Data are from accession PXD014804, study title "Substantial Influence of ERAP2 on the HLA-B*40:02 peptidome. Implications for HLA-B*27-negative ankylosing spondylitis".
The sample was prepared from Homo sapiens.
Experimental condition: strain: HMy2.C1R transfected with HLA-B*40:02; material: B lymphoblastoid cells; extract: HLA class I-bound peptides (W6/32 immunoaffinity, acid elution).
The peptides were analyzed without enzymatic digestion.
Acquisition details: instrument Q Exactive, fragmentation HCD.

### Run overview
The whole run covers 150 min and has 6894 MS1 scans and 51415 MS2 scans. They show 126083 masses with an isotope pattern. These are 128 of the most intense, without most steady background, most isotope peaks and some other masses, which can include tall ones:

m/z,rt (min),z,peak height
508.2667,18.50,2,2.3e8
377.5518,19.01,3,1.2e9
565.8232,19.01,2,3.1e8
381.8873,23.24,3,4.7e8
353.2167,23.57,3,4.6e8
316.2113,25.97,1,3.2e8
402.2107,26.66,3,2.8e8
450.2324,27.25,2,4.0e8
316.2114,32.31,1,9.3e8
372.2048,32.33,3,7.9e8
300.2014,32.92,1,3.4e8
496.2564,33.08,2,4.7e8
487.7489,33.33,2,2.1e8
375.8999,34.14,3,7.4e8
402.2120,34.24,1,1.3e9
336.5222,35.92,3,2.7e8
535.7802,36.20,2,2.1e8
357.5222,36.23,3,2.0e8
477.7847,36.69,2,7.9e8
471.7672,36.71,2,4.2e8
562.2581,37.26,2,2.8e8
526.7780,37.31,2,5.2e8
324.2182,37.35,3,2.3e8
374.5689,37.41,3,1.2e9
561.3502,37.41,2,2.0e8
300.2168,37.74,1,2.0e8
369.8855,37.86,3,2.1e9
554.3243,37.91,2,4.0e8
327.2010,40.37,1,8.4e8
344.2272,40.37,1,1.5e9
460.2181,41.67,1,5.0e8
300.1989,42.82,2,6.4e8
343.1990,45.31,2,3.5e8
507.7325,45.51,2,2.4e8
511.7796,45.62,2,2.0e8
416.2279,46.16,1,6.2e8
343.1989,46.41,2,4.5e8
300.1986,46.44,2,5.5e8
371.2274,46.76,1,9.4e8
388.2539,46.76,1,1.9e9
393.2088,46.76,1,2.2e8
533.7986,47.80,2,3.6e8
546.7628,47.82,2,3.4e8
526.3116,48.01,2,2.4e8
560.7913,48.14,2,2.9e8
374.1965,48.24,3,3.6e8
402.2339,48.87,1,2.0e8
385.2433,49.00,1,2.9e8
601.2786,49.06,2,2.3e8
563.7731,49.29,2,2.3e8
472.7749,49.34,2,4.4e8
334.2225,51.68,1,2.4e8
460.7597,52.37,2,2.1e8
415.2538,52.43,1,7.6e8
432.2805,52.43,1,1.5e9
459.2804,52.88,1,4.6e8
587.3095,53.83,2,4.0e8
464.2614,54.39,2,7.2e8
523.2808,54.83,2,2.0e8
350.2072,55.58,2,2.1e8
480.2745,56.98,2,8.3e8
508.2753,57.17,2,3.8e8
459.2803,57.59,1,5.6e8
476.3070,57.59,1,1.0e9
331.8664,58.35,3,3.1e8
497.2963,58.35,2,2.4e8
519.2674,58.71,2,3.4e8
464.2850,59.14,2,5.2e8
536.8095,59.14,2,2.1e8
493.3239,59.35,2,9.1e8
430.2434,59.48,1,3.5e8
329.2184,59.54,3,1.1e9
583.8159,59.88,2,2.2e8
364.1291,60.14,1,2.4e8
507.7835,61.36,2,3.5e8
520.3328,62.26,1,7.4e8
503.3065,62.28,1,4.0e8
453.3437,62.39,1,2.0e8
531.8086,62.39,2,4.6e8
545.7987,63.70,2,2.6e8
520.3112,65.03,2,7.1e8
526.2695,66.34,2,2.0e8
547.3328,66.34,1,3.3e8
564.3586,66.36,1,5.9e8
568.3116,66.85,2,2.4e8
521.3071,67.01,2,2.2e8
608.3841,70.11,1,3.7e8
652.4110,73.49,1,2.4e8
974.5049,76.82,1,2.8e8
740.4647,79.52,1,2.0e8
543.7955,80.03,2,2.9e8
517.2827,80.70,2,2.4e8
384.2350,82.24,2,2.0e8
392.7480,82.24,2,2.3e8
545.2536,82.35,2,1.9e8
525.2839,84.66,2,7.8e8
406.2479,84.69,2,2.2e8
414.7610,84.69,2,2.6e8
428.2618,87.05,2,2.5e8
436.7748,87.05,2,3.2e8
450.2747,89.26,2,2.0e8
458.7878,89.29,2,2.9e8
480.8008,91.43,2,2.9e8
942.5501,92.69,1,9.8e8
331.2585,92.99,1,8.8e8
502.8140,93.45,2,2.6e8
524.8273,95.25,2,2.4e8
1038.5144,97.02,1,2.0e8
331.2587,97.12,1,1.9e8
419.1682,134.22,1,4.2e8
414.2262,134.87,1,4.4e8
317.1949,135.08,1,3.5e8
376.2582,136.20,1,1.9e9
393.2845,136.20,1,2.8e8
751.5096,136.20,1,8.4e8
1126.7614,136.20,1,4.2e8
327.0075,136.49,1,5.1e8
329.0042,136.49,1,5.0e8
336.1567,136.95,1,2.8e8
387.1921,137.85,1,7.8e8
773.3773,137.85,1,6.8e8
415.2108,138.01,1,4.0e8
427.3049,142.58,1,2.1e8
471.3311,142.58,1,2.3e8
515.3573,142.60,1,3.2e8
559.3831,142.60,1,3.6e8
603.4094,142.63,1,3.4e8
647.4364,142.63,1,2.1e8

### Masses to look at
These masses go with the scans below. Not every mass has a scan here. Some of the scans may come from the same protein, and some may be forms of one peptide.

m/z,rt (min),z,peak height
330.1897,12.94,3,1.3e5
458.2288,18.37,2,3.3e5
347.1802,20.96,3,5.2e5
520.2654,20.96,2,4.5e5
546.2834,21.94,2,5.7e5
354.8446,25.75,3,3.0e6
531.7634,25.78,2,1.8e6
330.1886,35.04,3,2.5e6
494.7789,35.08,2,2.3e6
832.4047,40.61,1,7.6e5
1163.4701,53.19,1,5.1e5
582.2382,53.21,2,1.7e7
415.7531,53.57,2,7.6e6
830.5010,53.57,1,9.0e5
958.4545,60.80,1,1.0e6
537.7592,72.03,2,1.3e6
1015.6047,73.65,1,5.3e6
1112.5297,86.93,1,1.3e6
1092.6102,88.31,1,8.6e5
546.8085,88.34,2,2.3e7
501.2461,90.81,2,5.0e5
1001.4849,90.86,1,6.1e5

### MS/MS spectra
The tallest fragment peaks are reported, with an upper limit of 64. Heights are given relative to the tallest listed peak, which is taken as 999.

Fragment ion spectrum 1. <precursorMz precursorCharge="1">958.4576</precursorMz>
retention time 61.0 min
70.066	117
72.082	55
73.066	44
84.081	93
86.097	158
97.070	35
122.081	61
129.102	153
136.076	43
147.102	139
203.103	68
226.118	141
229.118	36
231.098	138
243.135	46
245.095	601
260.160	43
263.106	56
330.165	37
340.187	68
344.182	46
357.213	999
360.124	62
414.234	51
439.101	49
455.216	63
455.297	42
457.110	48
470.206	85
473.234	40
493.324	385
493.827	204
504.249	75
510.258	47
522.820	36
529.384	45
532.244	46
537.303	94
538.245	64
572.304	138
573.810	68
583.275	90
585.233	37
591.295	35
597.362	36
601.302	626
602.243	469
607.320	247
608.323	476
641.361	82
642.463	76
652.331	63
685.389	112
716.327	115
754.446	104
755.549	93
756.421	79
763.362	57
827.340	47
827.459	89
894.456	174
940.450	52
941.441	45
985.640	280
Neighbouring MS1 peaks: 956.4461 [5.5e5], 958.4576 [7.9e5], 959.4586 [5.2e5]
Peaks accounted for:
m/z 260.160: y2
m/z 357.213: y3
m/z 504.249: y4
m/z 601.302: y5
m/z 716.327: y6
m/z 243.135: b2
m/z 455.216: b4
m/z 602.243: b5
m/z 537.303: y5-64
m/z 652.331: y6-64
m/z 763.362: b7-64
m/z 330.165: a3
m/z 894.456: precursor-64
m/z 940.450: precursor-18
m/z 941.441: precursor-17
m/z 360.124: int. DPM[Oxidation]
m/z 470.206: int. PM[Oxidation]PQ
m/z 70.066: Imm-P
m/z 86.097: Imm-L/I
ID: LEDPM[Oxidation]PQL (prob. 0.99)

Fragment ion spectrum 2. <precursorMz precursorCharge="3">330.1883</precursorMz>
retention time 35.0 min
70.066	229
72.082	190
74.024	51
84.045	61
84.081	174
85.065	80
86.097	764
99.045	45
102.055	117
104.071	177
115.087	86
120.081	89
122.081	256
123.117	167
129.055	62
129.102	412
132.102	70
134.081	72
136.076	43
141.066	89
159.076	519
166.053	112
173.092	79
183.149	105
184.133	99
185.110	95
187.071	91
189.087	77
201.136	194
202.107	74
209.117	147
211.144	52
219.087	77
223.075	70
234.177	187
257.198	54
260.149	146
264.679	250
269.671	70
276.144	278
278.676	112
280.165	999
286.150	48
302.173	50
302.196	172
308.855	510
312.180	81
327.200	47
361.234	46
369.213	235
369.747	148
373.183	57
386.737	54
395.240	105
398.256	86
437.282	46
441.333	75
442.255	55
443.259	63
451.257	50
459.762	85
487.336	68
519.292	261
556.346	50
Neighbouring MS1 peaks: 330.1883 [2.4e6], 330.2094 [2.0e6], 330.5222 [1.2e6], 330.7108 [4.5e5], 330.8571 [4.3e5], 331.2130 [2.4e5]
Peaks accounted for:
m/z 166.053: y1
m/z 223.075: y2
m/z 187.071: b2
m/z 443.259: b4
m/z 556.346: b5
m/z 278.676: b5^2
m/z 327.200: b6^2
m/z 369.213: y4-64
m/z 269.671: b5-18^2
m/z 159.076: a2
m/z 308.855: precursor-64^3
m/z 70.066: Imm-P
m/z 84.045: Imm-E-18
m/z 84.081: Imm-K-17
m/z 86.097: Imm-L/I
m/z 102.055: Imm-E
ID: GEKKLPIGM[Oxidation] (prob. 0.99)

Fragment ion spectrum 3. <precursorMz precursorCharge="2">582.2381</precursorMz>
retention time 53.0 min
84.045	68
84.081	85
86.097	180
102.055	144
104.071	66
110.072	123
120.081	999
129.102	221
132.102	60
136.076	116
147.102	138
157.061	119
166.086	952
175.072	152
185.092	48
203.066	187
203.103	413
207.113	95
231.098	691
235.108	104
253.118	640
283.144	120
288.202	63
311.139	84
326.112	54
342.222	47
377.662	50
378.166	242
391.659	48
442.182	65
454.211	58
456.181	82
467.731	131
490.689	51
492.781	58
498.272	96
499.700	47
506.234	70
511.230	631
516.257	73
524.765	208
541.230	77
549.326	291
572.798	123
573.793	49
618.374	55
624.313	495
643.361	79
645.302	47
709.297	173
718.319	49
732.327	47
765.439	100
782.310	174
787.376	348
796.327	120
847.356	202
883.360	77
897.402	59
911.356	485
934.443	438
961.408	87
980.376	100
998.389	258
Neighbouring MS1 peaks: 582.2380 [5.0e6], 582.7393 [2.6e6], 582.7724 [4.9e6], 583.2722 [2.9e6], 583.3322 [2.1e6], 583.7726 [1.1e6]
Peaks accounted for:
m/z 166.086: y1
m/z 253.118: y2
m/z 961.408: y7
m/z 203.066: b2
m/z 506.234: b4
m/z 782.310: b6
m/z 391.659: b6^2
m/z 911.356: b7
m/z 456.181: b7^2
m/z 998.389: b8
m/z 499.700: b8^2
m/z 235.108: y2-18
m/z 796.327: y6-18
m/z 718.319: b6-64
m/z 847.356: b7-64
m/z 980.376: b8-18
m/z 490.689: b8-18^2
m/z 175.072: a2
m/z 883.360: a7
m/z 84.045: Imm-E-18
m/z 102.055: Imm-E
m/z 120.081: Imm-F
ID: SDFRM[Oxidation]EESF (prob. 0.99)

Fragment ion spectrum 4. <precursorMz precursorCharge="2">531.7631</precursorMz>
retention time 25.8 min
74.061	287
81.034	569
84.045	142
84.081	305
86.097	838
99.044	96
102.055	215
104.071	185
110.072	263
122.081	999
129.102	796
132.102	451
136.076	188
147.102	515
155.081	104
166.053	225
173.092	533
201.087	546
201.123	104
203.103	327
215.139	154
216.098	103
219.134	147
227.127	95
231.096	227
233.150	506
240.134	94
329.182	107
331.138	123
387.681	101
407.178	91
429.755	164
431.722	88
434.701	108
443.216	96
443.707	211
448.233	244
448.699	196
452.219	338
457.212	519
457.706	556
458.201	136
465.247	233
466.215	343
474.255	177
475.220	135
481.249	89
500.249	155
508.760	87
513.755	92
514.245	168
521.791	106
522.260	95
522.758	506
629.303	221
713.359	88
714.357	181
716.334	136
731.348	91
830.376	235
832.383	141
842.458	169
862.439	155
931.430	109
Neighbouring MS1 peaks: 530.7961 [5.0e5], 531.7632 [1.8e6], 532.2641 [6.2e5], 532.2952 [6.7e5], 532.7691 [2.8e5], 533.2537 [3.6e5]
Peaks accounted for:
m/z 132.102: y1
m/z 233.150: y2
m/z 862.439: y7
m/z 431.722: y7^2
m/z 201.087: b2
m/z 329.182: b3
m/z 629.303: b5
m/z 716.334: b6
m/z 830.376: b7
m/z 931.430: b8
m/z 466.215: b8^2
m/z 215.139: y2-18
m/z 448.233: b4-18
m/z 407.178: b7-17^2
m/z 457.212: b8-18^2
m/z 457.706: b8-17^2
m/z 173.092: a2
m/z 522.758: precursor-18^2
m/z 216.098: int. NT
m/z 74.061: Imm-T
m/z 84.045: Imm-E-18
m/z 84.081: Imm-K-17
m/z 86.097: Imm-L/I
m/z 102.055: Imm-E
m/z 110.072: Imm-H
m/z 136.076: Imm-Y
ID: AEKHYSNTL (prob. 0.99)

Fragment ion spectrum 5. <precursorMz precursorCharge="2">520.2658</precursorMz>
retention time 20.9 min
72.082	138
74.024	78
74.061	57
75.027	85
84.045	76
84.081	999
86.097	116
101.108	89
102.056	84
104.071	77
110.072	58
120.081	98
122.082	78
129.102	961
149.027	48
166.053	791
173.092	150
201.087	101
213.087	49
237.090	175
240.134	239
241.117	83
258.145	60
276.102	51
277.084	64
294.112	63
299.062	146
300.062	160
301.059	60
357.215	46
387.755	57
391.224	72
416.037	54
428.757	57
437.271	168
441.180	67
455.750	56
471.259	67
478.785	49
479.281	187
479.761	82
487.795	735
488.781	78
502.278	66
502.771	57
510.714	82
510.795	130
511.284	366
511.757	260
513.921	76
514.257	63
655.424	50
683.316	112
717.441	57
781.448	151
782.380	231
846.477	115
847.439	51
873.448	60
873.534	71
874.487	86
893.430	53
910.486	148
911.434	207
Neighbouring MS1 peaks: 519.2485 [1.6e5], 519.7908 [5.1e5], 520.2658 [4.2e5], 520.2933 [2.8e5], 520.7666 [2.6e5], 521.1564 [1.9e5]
Peaks accounted for:
m/z 166.053: y1
m/z 294.112: y2
m/z 441.180: y3
m/z 683.316: y5
m/z 782.380: y6
m/z 911.434: y7
m/z 258.145: b2
m/z 357.215: b3
m/z 471.259: b4
m/z 874.487: b7
m/z 276.102: y2-18
m/z 277.084: y2-17
m/z 893.430: y7-18
m/z 240.134: b2-18
m/z 241.117: b2-17
m/z 101.108: a1
m/z 511.757: precursor-17^2
m/z 72.082: Imm-V
m/z 84.045: Imm-E-18
m/z 84.081: Imm-K-17
m/z 102.056: Imm-E
m/z 120.081: Imm-F
ID: KEVNKFQM[Oxidation] (prob. 0.99)

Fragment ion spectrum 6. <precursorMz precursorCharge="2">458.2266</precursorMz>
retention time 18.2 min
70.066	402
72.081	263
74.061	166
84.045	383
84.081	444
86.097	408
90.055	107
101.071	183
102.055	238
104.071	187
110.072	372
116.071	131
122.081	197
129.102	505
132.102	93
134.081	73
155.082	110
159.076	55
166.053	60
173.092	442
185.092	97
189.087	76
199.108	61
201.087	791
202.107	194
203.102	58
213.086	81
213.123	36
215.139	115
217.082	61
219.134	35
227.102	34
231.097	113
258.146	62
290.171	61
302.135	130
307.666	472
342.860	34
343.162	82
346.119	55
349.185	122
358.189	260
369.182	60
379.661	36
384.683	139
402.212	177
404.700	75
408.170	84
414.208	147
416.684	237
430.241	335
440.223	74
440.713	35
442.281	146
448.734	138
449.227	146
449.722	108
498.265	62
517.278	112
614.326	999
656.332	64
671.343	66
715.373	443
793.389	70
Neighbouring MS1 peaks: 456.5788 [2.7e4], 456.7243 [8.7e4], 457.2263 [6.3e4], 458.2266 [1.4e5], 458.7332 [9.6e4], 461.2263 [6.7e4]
Peaks accounted for:
m/z 90.055: y1
m/z 517.278: y5
m/z 614.326: y6
m/z 307.666: y6^2
m/z 715.373: y7
m/z 358.189: y7^2
m/z 201.087: b2
m/z 302.135: b3
m/z 349.185: y7-18^2
m/z 369.182: b7-18^2
m/z 404.700: b8-18^2
m/z 173.092: a2
m/z 449.227: precursor-18^2
m/z 199.108: int. TP
m/z 203.102: int. ET-28
m/z 213.086: int. ET-18
m/z 231.097: int. ET
m/z 70.066: Imm-P
m/z 74.061: Imm-T
m/z 84.045: Imm-E-18
m/z 102.055: Imm-E
ID: AETPAREAA (prob. 0.80)

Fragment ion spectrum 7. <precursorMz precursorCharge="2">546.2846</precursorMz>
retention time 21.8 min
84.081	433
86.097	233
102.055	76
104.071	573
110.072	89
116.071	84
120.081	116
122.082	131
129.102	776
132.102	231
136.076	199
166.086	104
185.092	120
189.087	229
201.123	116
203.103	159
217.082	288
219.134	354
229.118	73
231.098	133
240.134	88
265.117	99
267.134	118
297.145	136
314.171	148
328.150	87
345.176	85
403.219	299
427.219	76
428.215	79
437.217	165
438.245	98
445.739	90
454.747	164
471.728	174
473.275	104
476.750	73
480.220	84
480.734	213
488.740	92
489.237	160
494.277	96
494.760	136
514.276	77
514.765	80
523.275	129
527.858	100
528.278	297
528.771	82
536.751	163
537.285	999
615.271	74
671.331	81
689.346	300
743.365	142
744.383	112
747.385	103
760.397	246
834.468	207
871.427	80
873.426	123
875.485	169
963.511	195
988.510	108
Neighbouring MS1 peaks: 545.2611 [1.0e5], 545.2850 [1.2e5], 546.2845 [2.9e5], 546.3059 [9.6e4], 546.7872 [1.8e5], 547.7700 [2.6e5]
Peaks accounted for:
m/z 132.102: y1
m/z 219.134: y2
m/z 403.219: y4
m/z 747.385: y7
m/z 875.485: y8
m/z 438.245: y8^2
m/z 217.082: b2
m/z 345.176: b3
m/z 473.275: b4
m/z 689.346: b6
m/z 873.426: b8
m/z 437.217: b8^2
m/z 480.734: b9^2
m/z 201.123: y2-18
m/z 328.150: b3-17
m/z 671.331: b6-18
m/z 428.215: b8-18^2
m/z 471.728: b9-18^2
m/z 189.087: a2
m/z 185.092: int. PS
m/z 84.081: Imm-K-17
m/z 86.097: Imm-L/I
m/z 102.055: Imm-E
ID: SEKKTDPSSL (prob. 0.99)

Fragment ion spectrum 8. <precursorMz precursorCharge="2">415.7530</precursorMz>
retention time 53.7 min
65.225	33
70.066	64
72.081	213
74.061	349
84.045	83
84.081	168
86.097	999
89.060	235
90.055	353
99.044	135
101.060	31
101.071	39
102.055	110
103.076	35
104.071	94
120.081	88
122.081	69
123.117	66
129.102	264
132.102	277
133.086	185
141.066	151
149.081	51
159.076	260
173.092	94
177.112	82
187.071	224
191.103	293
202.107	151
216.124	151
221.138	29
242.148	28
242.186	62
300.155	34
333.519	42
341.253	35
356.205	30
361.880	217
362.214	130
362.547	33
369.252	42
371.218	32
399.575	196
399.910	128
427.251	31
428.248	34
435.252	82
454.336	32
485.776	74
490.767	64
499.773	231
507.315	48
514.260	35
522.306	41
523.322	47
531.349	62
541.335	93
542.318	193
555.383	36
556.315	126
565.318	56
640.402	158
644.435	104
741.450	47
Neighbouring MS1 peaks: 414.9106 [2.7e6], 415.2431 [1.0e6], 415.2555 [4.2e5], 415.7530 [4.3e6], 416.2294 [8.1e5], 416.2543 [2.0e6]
Peaks accounted for:
m/z 90.055: y1
m/z 191.103: y2
m/z 531.349: y5
m/z 644.435: y6
m/z 187.071: b2
m/z 300.155: b3
m/z 428.248: b4
m/z 541.335: b5
m/z 640.402: b6
m/z 741.450: b7
m/z 173.092: y2-18
m/z 523.322: b5-18
m/z 159.076: a2
m/z 341.253: int. KLV
m/z 454.336: int. LKLV
m/z 72.081: Imm-V
m/z 74.061: Imm-T
m/z 84.045: Imm-E-18
m/z 84.081: Imm-K-17
m/z 86.097: Imm-L/I
m/z 102.055: Imm-E
ID: GELKLVTA (prob. 0.99)

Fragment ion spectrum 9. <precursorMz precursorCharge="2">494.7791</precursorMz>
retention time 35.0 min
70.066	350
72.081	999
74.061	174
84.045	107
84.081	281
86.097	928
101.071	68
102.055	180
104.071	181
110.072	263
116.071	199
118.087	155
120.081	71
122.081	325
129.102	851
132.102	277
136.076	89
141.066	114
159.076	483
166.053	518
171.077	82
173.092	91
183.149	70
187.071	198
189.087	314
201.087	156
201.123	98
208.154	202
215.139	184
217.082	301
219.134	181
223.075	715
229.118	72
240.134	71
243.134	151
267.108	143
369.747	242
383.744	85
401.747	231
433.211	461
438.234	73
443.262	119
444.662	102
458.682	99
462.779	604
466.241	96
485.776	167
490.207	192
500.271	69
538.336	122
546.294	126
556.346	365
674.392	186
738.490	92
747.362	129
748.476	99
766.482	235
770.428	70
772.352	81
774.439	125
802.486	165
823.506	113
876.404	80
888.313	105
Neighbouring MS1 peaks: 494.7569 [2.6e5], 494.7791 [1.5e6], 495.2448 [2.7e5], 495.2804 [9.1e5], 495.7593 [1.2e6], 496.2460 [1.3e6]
Same neutral mass as scan 2, at another charge and at about the same time. The peaks in common include scan 2's b2, b4, b5, y1 and y2.
Peaks accounted for:
m/z 166.053: y1
m/z 223.075: y2
m/z 433.211: y4
m/z 546.294: y5
m/z 674.392: y6
m/z 802.486: y7
m/z 401.747: y7^2
m/z 187.071: b2
m/z 443.262: b4
m/z 556.346: b5
m/z 766.482: b7
m/z 383.744: b7^2
m/z 823.506: b8
m/z 369.747: y7-64^2
m/z 538.336: b5-18
m/z 748.476: b7-18
m/z 159.076: a2
m/z 738.490: a7
m/z 462.779: precursor-64^2
m/z 485.776: precursor-18^2
m/z 70.066: Imm-P
m/z 84.045: Imm-E-18
m/z 84.081: Imm-K-17
m/z 86.097: Imm-L/I
m/z 102.055: Imm-E
ID: GEKKLPIGM[Oxidation] (prob. 0.99)

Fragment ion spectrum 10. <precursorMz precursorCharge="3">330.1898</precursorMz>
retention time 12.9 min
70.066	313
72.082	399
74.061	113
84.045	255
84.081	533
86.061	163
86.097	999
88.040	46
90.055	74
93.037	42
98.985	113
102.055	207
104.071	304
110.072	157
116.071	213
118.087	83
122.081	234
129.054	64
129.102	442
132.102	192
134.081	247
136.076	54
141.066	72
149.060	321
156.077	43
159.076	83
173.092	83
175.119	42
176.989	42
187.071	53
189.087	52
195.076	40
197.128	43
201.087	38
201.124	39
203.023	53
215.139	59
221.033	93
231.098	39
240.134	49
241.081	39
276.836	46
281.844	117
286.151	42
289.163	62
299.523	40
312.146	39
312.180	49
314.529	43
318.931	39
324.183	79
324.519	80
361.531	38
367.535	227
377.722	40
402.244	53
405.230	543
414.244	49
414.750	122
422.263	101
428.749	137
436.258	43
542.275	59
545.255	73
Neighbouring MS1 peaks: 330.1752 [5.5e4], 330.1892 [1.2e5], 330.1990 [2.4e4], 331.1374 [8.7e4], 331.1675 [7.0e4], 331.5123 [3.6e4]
Peaks accounted for: none
ID: unidentified

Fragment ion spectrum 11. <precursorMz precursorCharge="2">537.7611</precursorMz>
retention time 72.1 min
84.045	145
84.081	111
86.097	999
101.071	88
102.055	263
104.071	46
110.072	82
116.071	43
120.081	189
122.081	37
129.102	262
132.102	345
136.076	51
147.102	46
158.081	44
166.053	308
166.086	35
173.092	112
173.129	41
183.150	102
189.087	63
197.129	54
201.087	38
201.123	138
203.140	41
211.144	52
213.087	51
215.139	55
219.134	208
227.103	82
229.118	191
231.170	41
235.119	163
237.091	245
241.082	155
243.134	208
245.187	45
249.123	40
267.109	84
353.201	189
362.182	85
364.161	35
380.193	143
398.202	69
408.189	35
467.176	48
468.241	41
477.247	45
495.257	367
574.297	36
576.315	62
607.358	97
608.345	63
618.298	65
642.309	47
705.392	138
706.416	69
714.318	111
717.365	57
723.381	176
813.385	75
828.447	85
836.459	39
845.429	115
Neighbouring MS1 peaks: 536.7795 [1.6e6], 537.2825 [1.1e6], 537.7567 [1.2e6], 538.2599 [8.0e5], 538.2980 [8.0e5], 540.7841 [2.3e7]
Peaks accounted for:
m/z 132.102: y1
m/z 398.202: y3
m/z 495.257: y4
m/z 608.345: y5
m/z 705.392: y6
m/z 353.201: y6^2
m/z 241.082: b2
m/z 467.176: b4
m/z 243.134: y2-18
m/z 380.193: y3-18
m/z 477.247: y4-18
m/z 84.045: a1
m/z 213.087: a2
m/z 183.150: int. PL-28
m/z 211.144: int. PL
m/z 227.103: int. EP
m/z 235.119: int. PH
m/z 267.109: int. HE
m/z 364.161: int. PHE
m/z 574.297: int. PLPHE
m/z 86.097: Imm-L/I
m/z 101.071: Imm-Q
m/z 102.055: Imm-E
m/z 110.072: Imm-H
ID: [Gln->pyro-Glu]-QEEPLPHEL (prob. 0.99)

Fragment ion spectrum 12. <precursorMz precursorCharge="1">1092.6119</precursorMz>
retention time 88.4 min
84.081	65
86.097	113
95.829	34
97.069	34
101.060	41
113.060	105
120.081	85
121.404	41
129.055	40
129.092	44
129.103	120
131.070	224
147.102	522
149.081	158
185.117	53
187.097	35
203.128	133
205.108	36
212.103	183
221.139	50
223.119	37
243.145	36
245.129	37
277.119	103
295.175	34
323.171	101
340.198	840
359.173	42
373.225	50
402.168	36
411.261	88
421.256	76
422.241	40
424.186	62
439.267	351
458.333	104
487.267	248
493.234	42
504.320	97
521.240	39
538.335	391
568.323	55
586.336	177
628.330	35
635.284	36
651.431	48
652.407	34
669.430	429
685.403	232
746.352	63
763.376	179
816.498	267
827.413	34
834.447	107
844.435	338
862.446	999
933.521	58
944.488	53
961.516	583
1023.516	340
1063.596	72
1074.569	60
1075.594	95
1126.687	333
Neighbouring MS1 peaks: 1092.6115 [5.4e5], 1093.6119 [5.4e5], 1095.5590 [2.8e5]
Peaks accounted for:
m/z 458.333: y4
m/z 669.430: y6
m/z 816.498: y7
m/z 277.119: b2
m/z 424.186: b3
m/z 521.240: b4
m/z 635.284: b5
m/z 763.376: b6
m/z 862.446: b7
m/z 961.516: b8
m/z 652.407: y6-17
m/z 746.352: b6-17
m/z 844.435: b7-18
m/z 944.488: b8-17
m/z 834.447: a7
m/z 933.521: a8
m/z 340.198: int. PNK
m/z 359.173: int. FPN
m/z 439.267: int. PNKV
m/z 487.267: int. FPNK
m/z 538.335: int. PNKVV
m/z 84.081: Imm-K-17
m/z 86.097: Imm-L/I
m/z 120.081: Imm-F
ID: FEFPNKVVL (prob. 0.99)

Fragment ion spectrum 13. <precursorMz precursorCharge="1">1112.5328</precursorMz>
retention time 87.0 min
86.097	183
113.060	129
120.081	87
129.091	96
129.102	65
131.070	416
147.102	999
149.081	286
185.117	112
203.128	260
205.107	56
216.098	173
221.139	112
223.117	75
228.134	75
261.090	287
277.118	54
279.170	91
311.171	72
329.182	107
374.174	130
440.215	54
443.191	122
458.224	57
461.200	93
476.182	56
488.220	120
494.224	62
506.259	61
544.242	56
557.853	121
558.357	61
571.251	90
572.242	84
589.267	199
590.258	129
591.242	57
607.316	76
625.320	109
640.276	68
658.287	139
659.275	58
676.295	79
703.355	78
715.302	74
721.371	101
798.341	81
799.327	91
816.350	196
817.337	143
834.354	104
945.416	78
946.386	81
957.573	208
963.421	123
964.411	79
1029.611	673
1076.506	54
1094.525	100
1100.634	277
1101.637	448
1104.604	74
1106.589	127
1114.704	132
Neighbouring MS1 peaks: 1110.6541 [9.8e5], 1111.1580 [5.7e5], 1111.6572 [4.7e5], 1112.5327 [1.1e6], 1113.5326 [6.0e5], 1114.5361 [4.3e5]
Peaks accounted for:
m/z 279.170: y2
m/z 625.320: y6
m/z 261.090: b2
m/z 374.174: b3
m/z 488.220: b4
m/z 589.267: b5
m/z 676.295: b6
m/z 506.259: y5-18
m/z 607.316: y6-18
m/z 571.251: b5-18
m/z 572.242: b5-17
m/z 658.287: b6-18
m/z 659.275: b6-17
m/z 715.302: b7-18
m/z 816.350: b8-18
m/z 817.337: b8-17
m/z 963.421: b9-18
m/z 964.411: b9-17
m/z 1094.525: precursor-18
m/z 311.171: int. INT-18
m/z 329.182: int. INT
m/z 458.224: int. EINT
m/z 86.097: Imm-L/I
m/z 120.081: Imm-F
ID: MEINTSGTFL (prob. 0.99)

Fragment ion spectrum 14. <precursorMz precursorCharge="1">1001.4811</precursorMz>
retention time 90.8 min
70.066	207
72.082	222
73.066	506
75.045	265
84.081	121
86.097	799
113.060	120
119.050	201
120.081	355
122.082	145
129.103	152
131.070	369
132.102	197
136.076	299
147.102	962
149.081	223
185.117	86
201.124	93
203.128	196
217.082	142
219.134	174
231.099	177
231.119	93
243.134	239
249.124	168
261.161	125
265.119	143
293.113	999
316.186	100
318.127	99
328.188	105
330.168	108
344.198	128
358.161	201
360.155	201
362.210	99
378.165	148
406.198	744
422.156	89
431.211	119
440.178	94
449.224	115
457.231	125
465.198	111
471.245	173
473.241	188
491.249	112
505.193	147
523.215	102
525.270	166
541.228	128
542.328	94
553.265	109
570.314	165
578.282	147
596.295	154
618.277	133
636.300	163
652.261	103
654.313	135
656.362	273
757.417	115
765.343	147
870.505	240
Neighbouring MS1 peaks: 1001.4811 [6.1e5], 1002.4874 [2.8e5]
Peaks accounted for:
m/z 132.102: y1
m/z 219.134: y2
m/z 449.224: y4
m/z 596.295: y5
m/z 293.113: b2
m/z 406.198: b3
m/z 553.265: b4
m/z 654.313: b5
m/z 201.124: y2-18
m/z 330.168: y3-18
m/z 431.211: y4-18
m/z 578.282: y5-18
m/z 636.300: b5-18
m/z 765.343: b6-18
m/z 265.119: a2
m/z 525.270: a4
m/z 318.127: int. TES
m/z 344.198: int. IFT-18
m/z 360.155: int. FTE-18
m/z 362.210: int. IFT
m/z 378.165: int. FTE
m/z 465.198: int. FTES
m/z 491.249: int. EIFT
m/z 86.097: Imm-L/I
m/z 120.081: Imm-F
m/z 136.076: Imm-Y
ID: YEIFTESL (prob. 0.99)

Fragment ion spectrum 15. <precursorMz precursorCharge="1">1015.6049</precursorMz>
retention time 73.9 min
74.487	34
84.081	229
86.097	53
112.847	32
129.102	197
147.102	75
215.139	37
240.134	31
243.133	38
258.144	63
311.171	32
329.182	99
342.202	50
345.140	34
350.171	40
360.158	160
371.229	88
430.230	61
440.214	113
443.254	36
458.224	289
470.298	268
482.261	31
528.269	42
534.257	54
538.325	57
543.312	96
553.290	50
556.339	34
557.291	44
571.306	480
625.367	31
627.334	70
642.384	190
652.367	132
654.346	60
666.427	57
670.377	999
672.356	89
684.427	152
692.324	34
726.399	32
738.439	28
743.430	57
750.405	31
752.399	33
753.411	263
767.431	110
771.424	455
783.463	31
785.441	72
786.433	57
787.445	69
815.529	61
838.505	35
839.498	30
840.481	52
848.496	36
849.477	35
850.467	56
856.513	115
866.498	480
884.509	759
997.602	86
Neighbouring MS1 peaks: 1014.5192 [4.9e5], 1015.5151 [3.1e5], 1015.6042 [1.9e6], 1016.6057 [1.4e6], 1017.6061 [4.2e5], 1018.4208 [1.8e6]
Peaks accounted for:
m/z 815.529: y7
m/z 329.182: b3
m/z 458.224: b4
m/z 571.306: b5
m/z 670.377: b6
m/z 771.424: b7
m/z 884.509: b8
m/z 440.214: b4-18
m/z 652.367: b6-18
m/z 753.411: b7-18
m/z 866.498: b8-18
m/z 430.230: a4
m/z 543.312: a5
m/z 642.384: a6
m/z 743.430: a7
m/z 856.513: a8
m/z 997.602: precursor-18
m/z 215.139: int. TI
m/z 240.134: int. EK-18
m/z 243.133: int. EL
m/z 258.144: int. EK
m/z 342.202: int. ELV
m/z 371.229: int. KEL
m/z 470.298: int. KELV
m/z 84.081: Imm-K-17
m/z 86.097: Imm-L/I
ID: AEKELVTII (prob. 0.99)

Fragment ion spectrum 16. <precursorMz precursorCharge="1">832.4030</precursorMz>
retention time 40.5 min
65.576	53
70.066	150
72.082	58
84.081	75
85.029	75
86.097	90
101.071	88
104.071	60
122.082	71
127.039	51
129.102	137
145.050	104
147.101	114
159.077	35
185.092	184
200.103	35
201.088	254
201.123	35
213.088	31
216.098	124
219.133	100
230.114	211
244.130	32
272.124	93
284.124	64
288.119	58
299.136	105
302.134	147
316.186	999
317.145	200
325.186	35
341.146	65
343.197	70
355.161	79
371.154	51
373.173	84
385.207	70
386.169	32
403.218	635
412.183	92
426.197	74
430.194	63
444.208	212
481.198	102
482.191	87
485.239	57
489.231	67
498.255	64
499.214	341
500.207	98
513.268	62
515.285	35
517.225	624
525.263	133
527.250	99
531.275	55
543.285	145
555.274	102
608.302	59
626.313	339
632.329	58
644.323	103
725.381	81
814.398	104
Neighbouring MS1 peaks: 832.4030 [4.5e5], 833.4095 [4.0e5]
Peaks accounted for:
m/z 219.133: y2
m/z 316.186: y3
m/z 403.218: y4
m/z 531.275: y5
m/z 632.329: y6
m/z 201.088: b2
m/z 302.134: b3
m/z 430.194: b4
m/z 517.225: b5
m/z 201.123: y2-18
m/z 385.207: y4-18
m/z 513.268: y5-18
m/z 412.183: b4-18
m/z 499.214: b5-18
m/z 500.207: b5-17
m/z 489.231: a5
m/z 814.398: precursor-18
m/z 185.092: int. SP
m/z 216.098: int. QS
m/z 230.114: int. TQ
m/z 272.124: int. SPS
m/z 299.136: int. TQS-18
m/z 317.145: int. TQS
m/z 70.066: Imm-P
m/z 86.097: Imm-L/I
m/z 101.071: Imm-Q
ID: AETQSPSL (prob. 0.99)

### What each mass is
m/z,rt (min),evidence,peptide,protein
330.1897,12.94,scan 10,unassigned,-
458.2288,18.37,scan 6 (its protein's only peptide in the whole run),AETPAREAA (uncertain),"OTULIN, if the peptide is right (rests on one peptide)"
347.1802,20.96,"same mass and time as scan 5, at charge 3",KEVNKFQM[Oxidation],SRP14
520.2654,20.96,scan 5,KEVNKFQM[Oxidation],SRP14
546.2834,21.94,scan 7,SEKKTDPSSL,NUP50
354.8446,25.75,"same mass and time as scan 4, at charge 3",AEKHYSNTL,FAM161A
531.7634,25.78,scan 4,AEKHYSNTL,FAM161A
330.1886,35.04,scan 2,GEKKLPIGM[Oxidation],AP3B1
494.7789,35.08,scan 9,GEKKLPIGM[Oxidation],AP3B1
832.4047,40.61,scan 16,AETQSPSL,NUP50
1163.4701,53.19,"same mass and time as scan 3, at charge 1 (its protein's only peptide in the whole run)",SDFRM[Oxidation]EESF,TMPO (rests on one peptide)
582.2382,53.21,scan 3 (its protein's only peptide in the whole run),SDFRM[Oxidation]EESF,TMPO (rests on one peptide)
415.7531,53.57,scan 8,GELKLVTA,DTL
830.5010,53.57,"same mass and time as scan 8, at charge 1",GELKLVTA,DTL
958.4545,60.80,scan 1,LEDPM[Oxidation]PQL,TRNAU1AP
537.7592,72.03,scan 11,[Gln->pyro-Glu]-QEEPLPHEL,MCM3AP
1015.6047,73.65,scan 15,AEKELVTII,GINS2
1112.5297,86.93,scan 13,MEINTSGTFL,GINS2
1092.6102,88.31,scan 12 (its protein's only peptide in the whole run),FEFPNKVVL,SLC35F5 (rests on one peptide)
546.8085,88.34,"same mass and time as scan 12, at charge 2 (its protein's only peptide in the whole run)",FEFPNKVVL,SLC35F5 (rests on one peptide)
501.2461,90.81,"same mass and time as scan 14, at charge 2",YEIFTESL,NBAS
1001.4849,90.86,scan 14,YEIFTESL,NBAS

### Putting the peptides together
- Scans 7 and 16: 2 peptides of Nuclear pore complex protein Nup50 (NUP50, Q9UKX7). These scans cover residues 217-224 and 255-264 of its 468 residues.
- Scans 13 and 15: 2 peptides of DNA replication complex GINS protein PSF2 (GINS2, Q9Y248). These scans cover residues 10-18 and 151-160 of its 185 residues.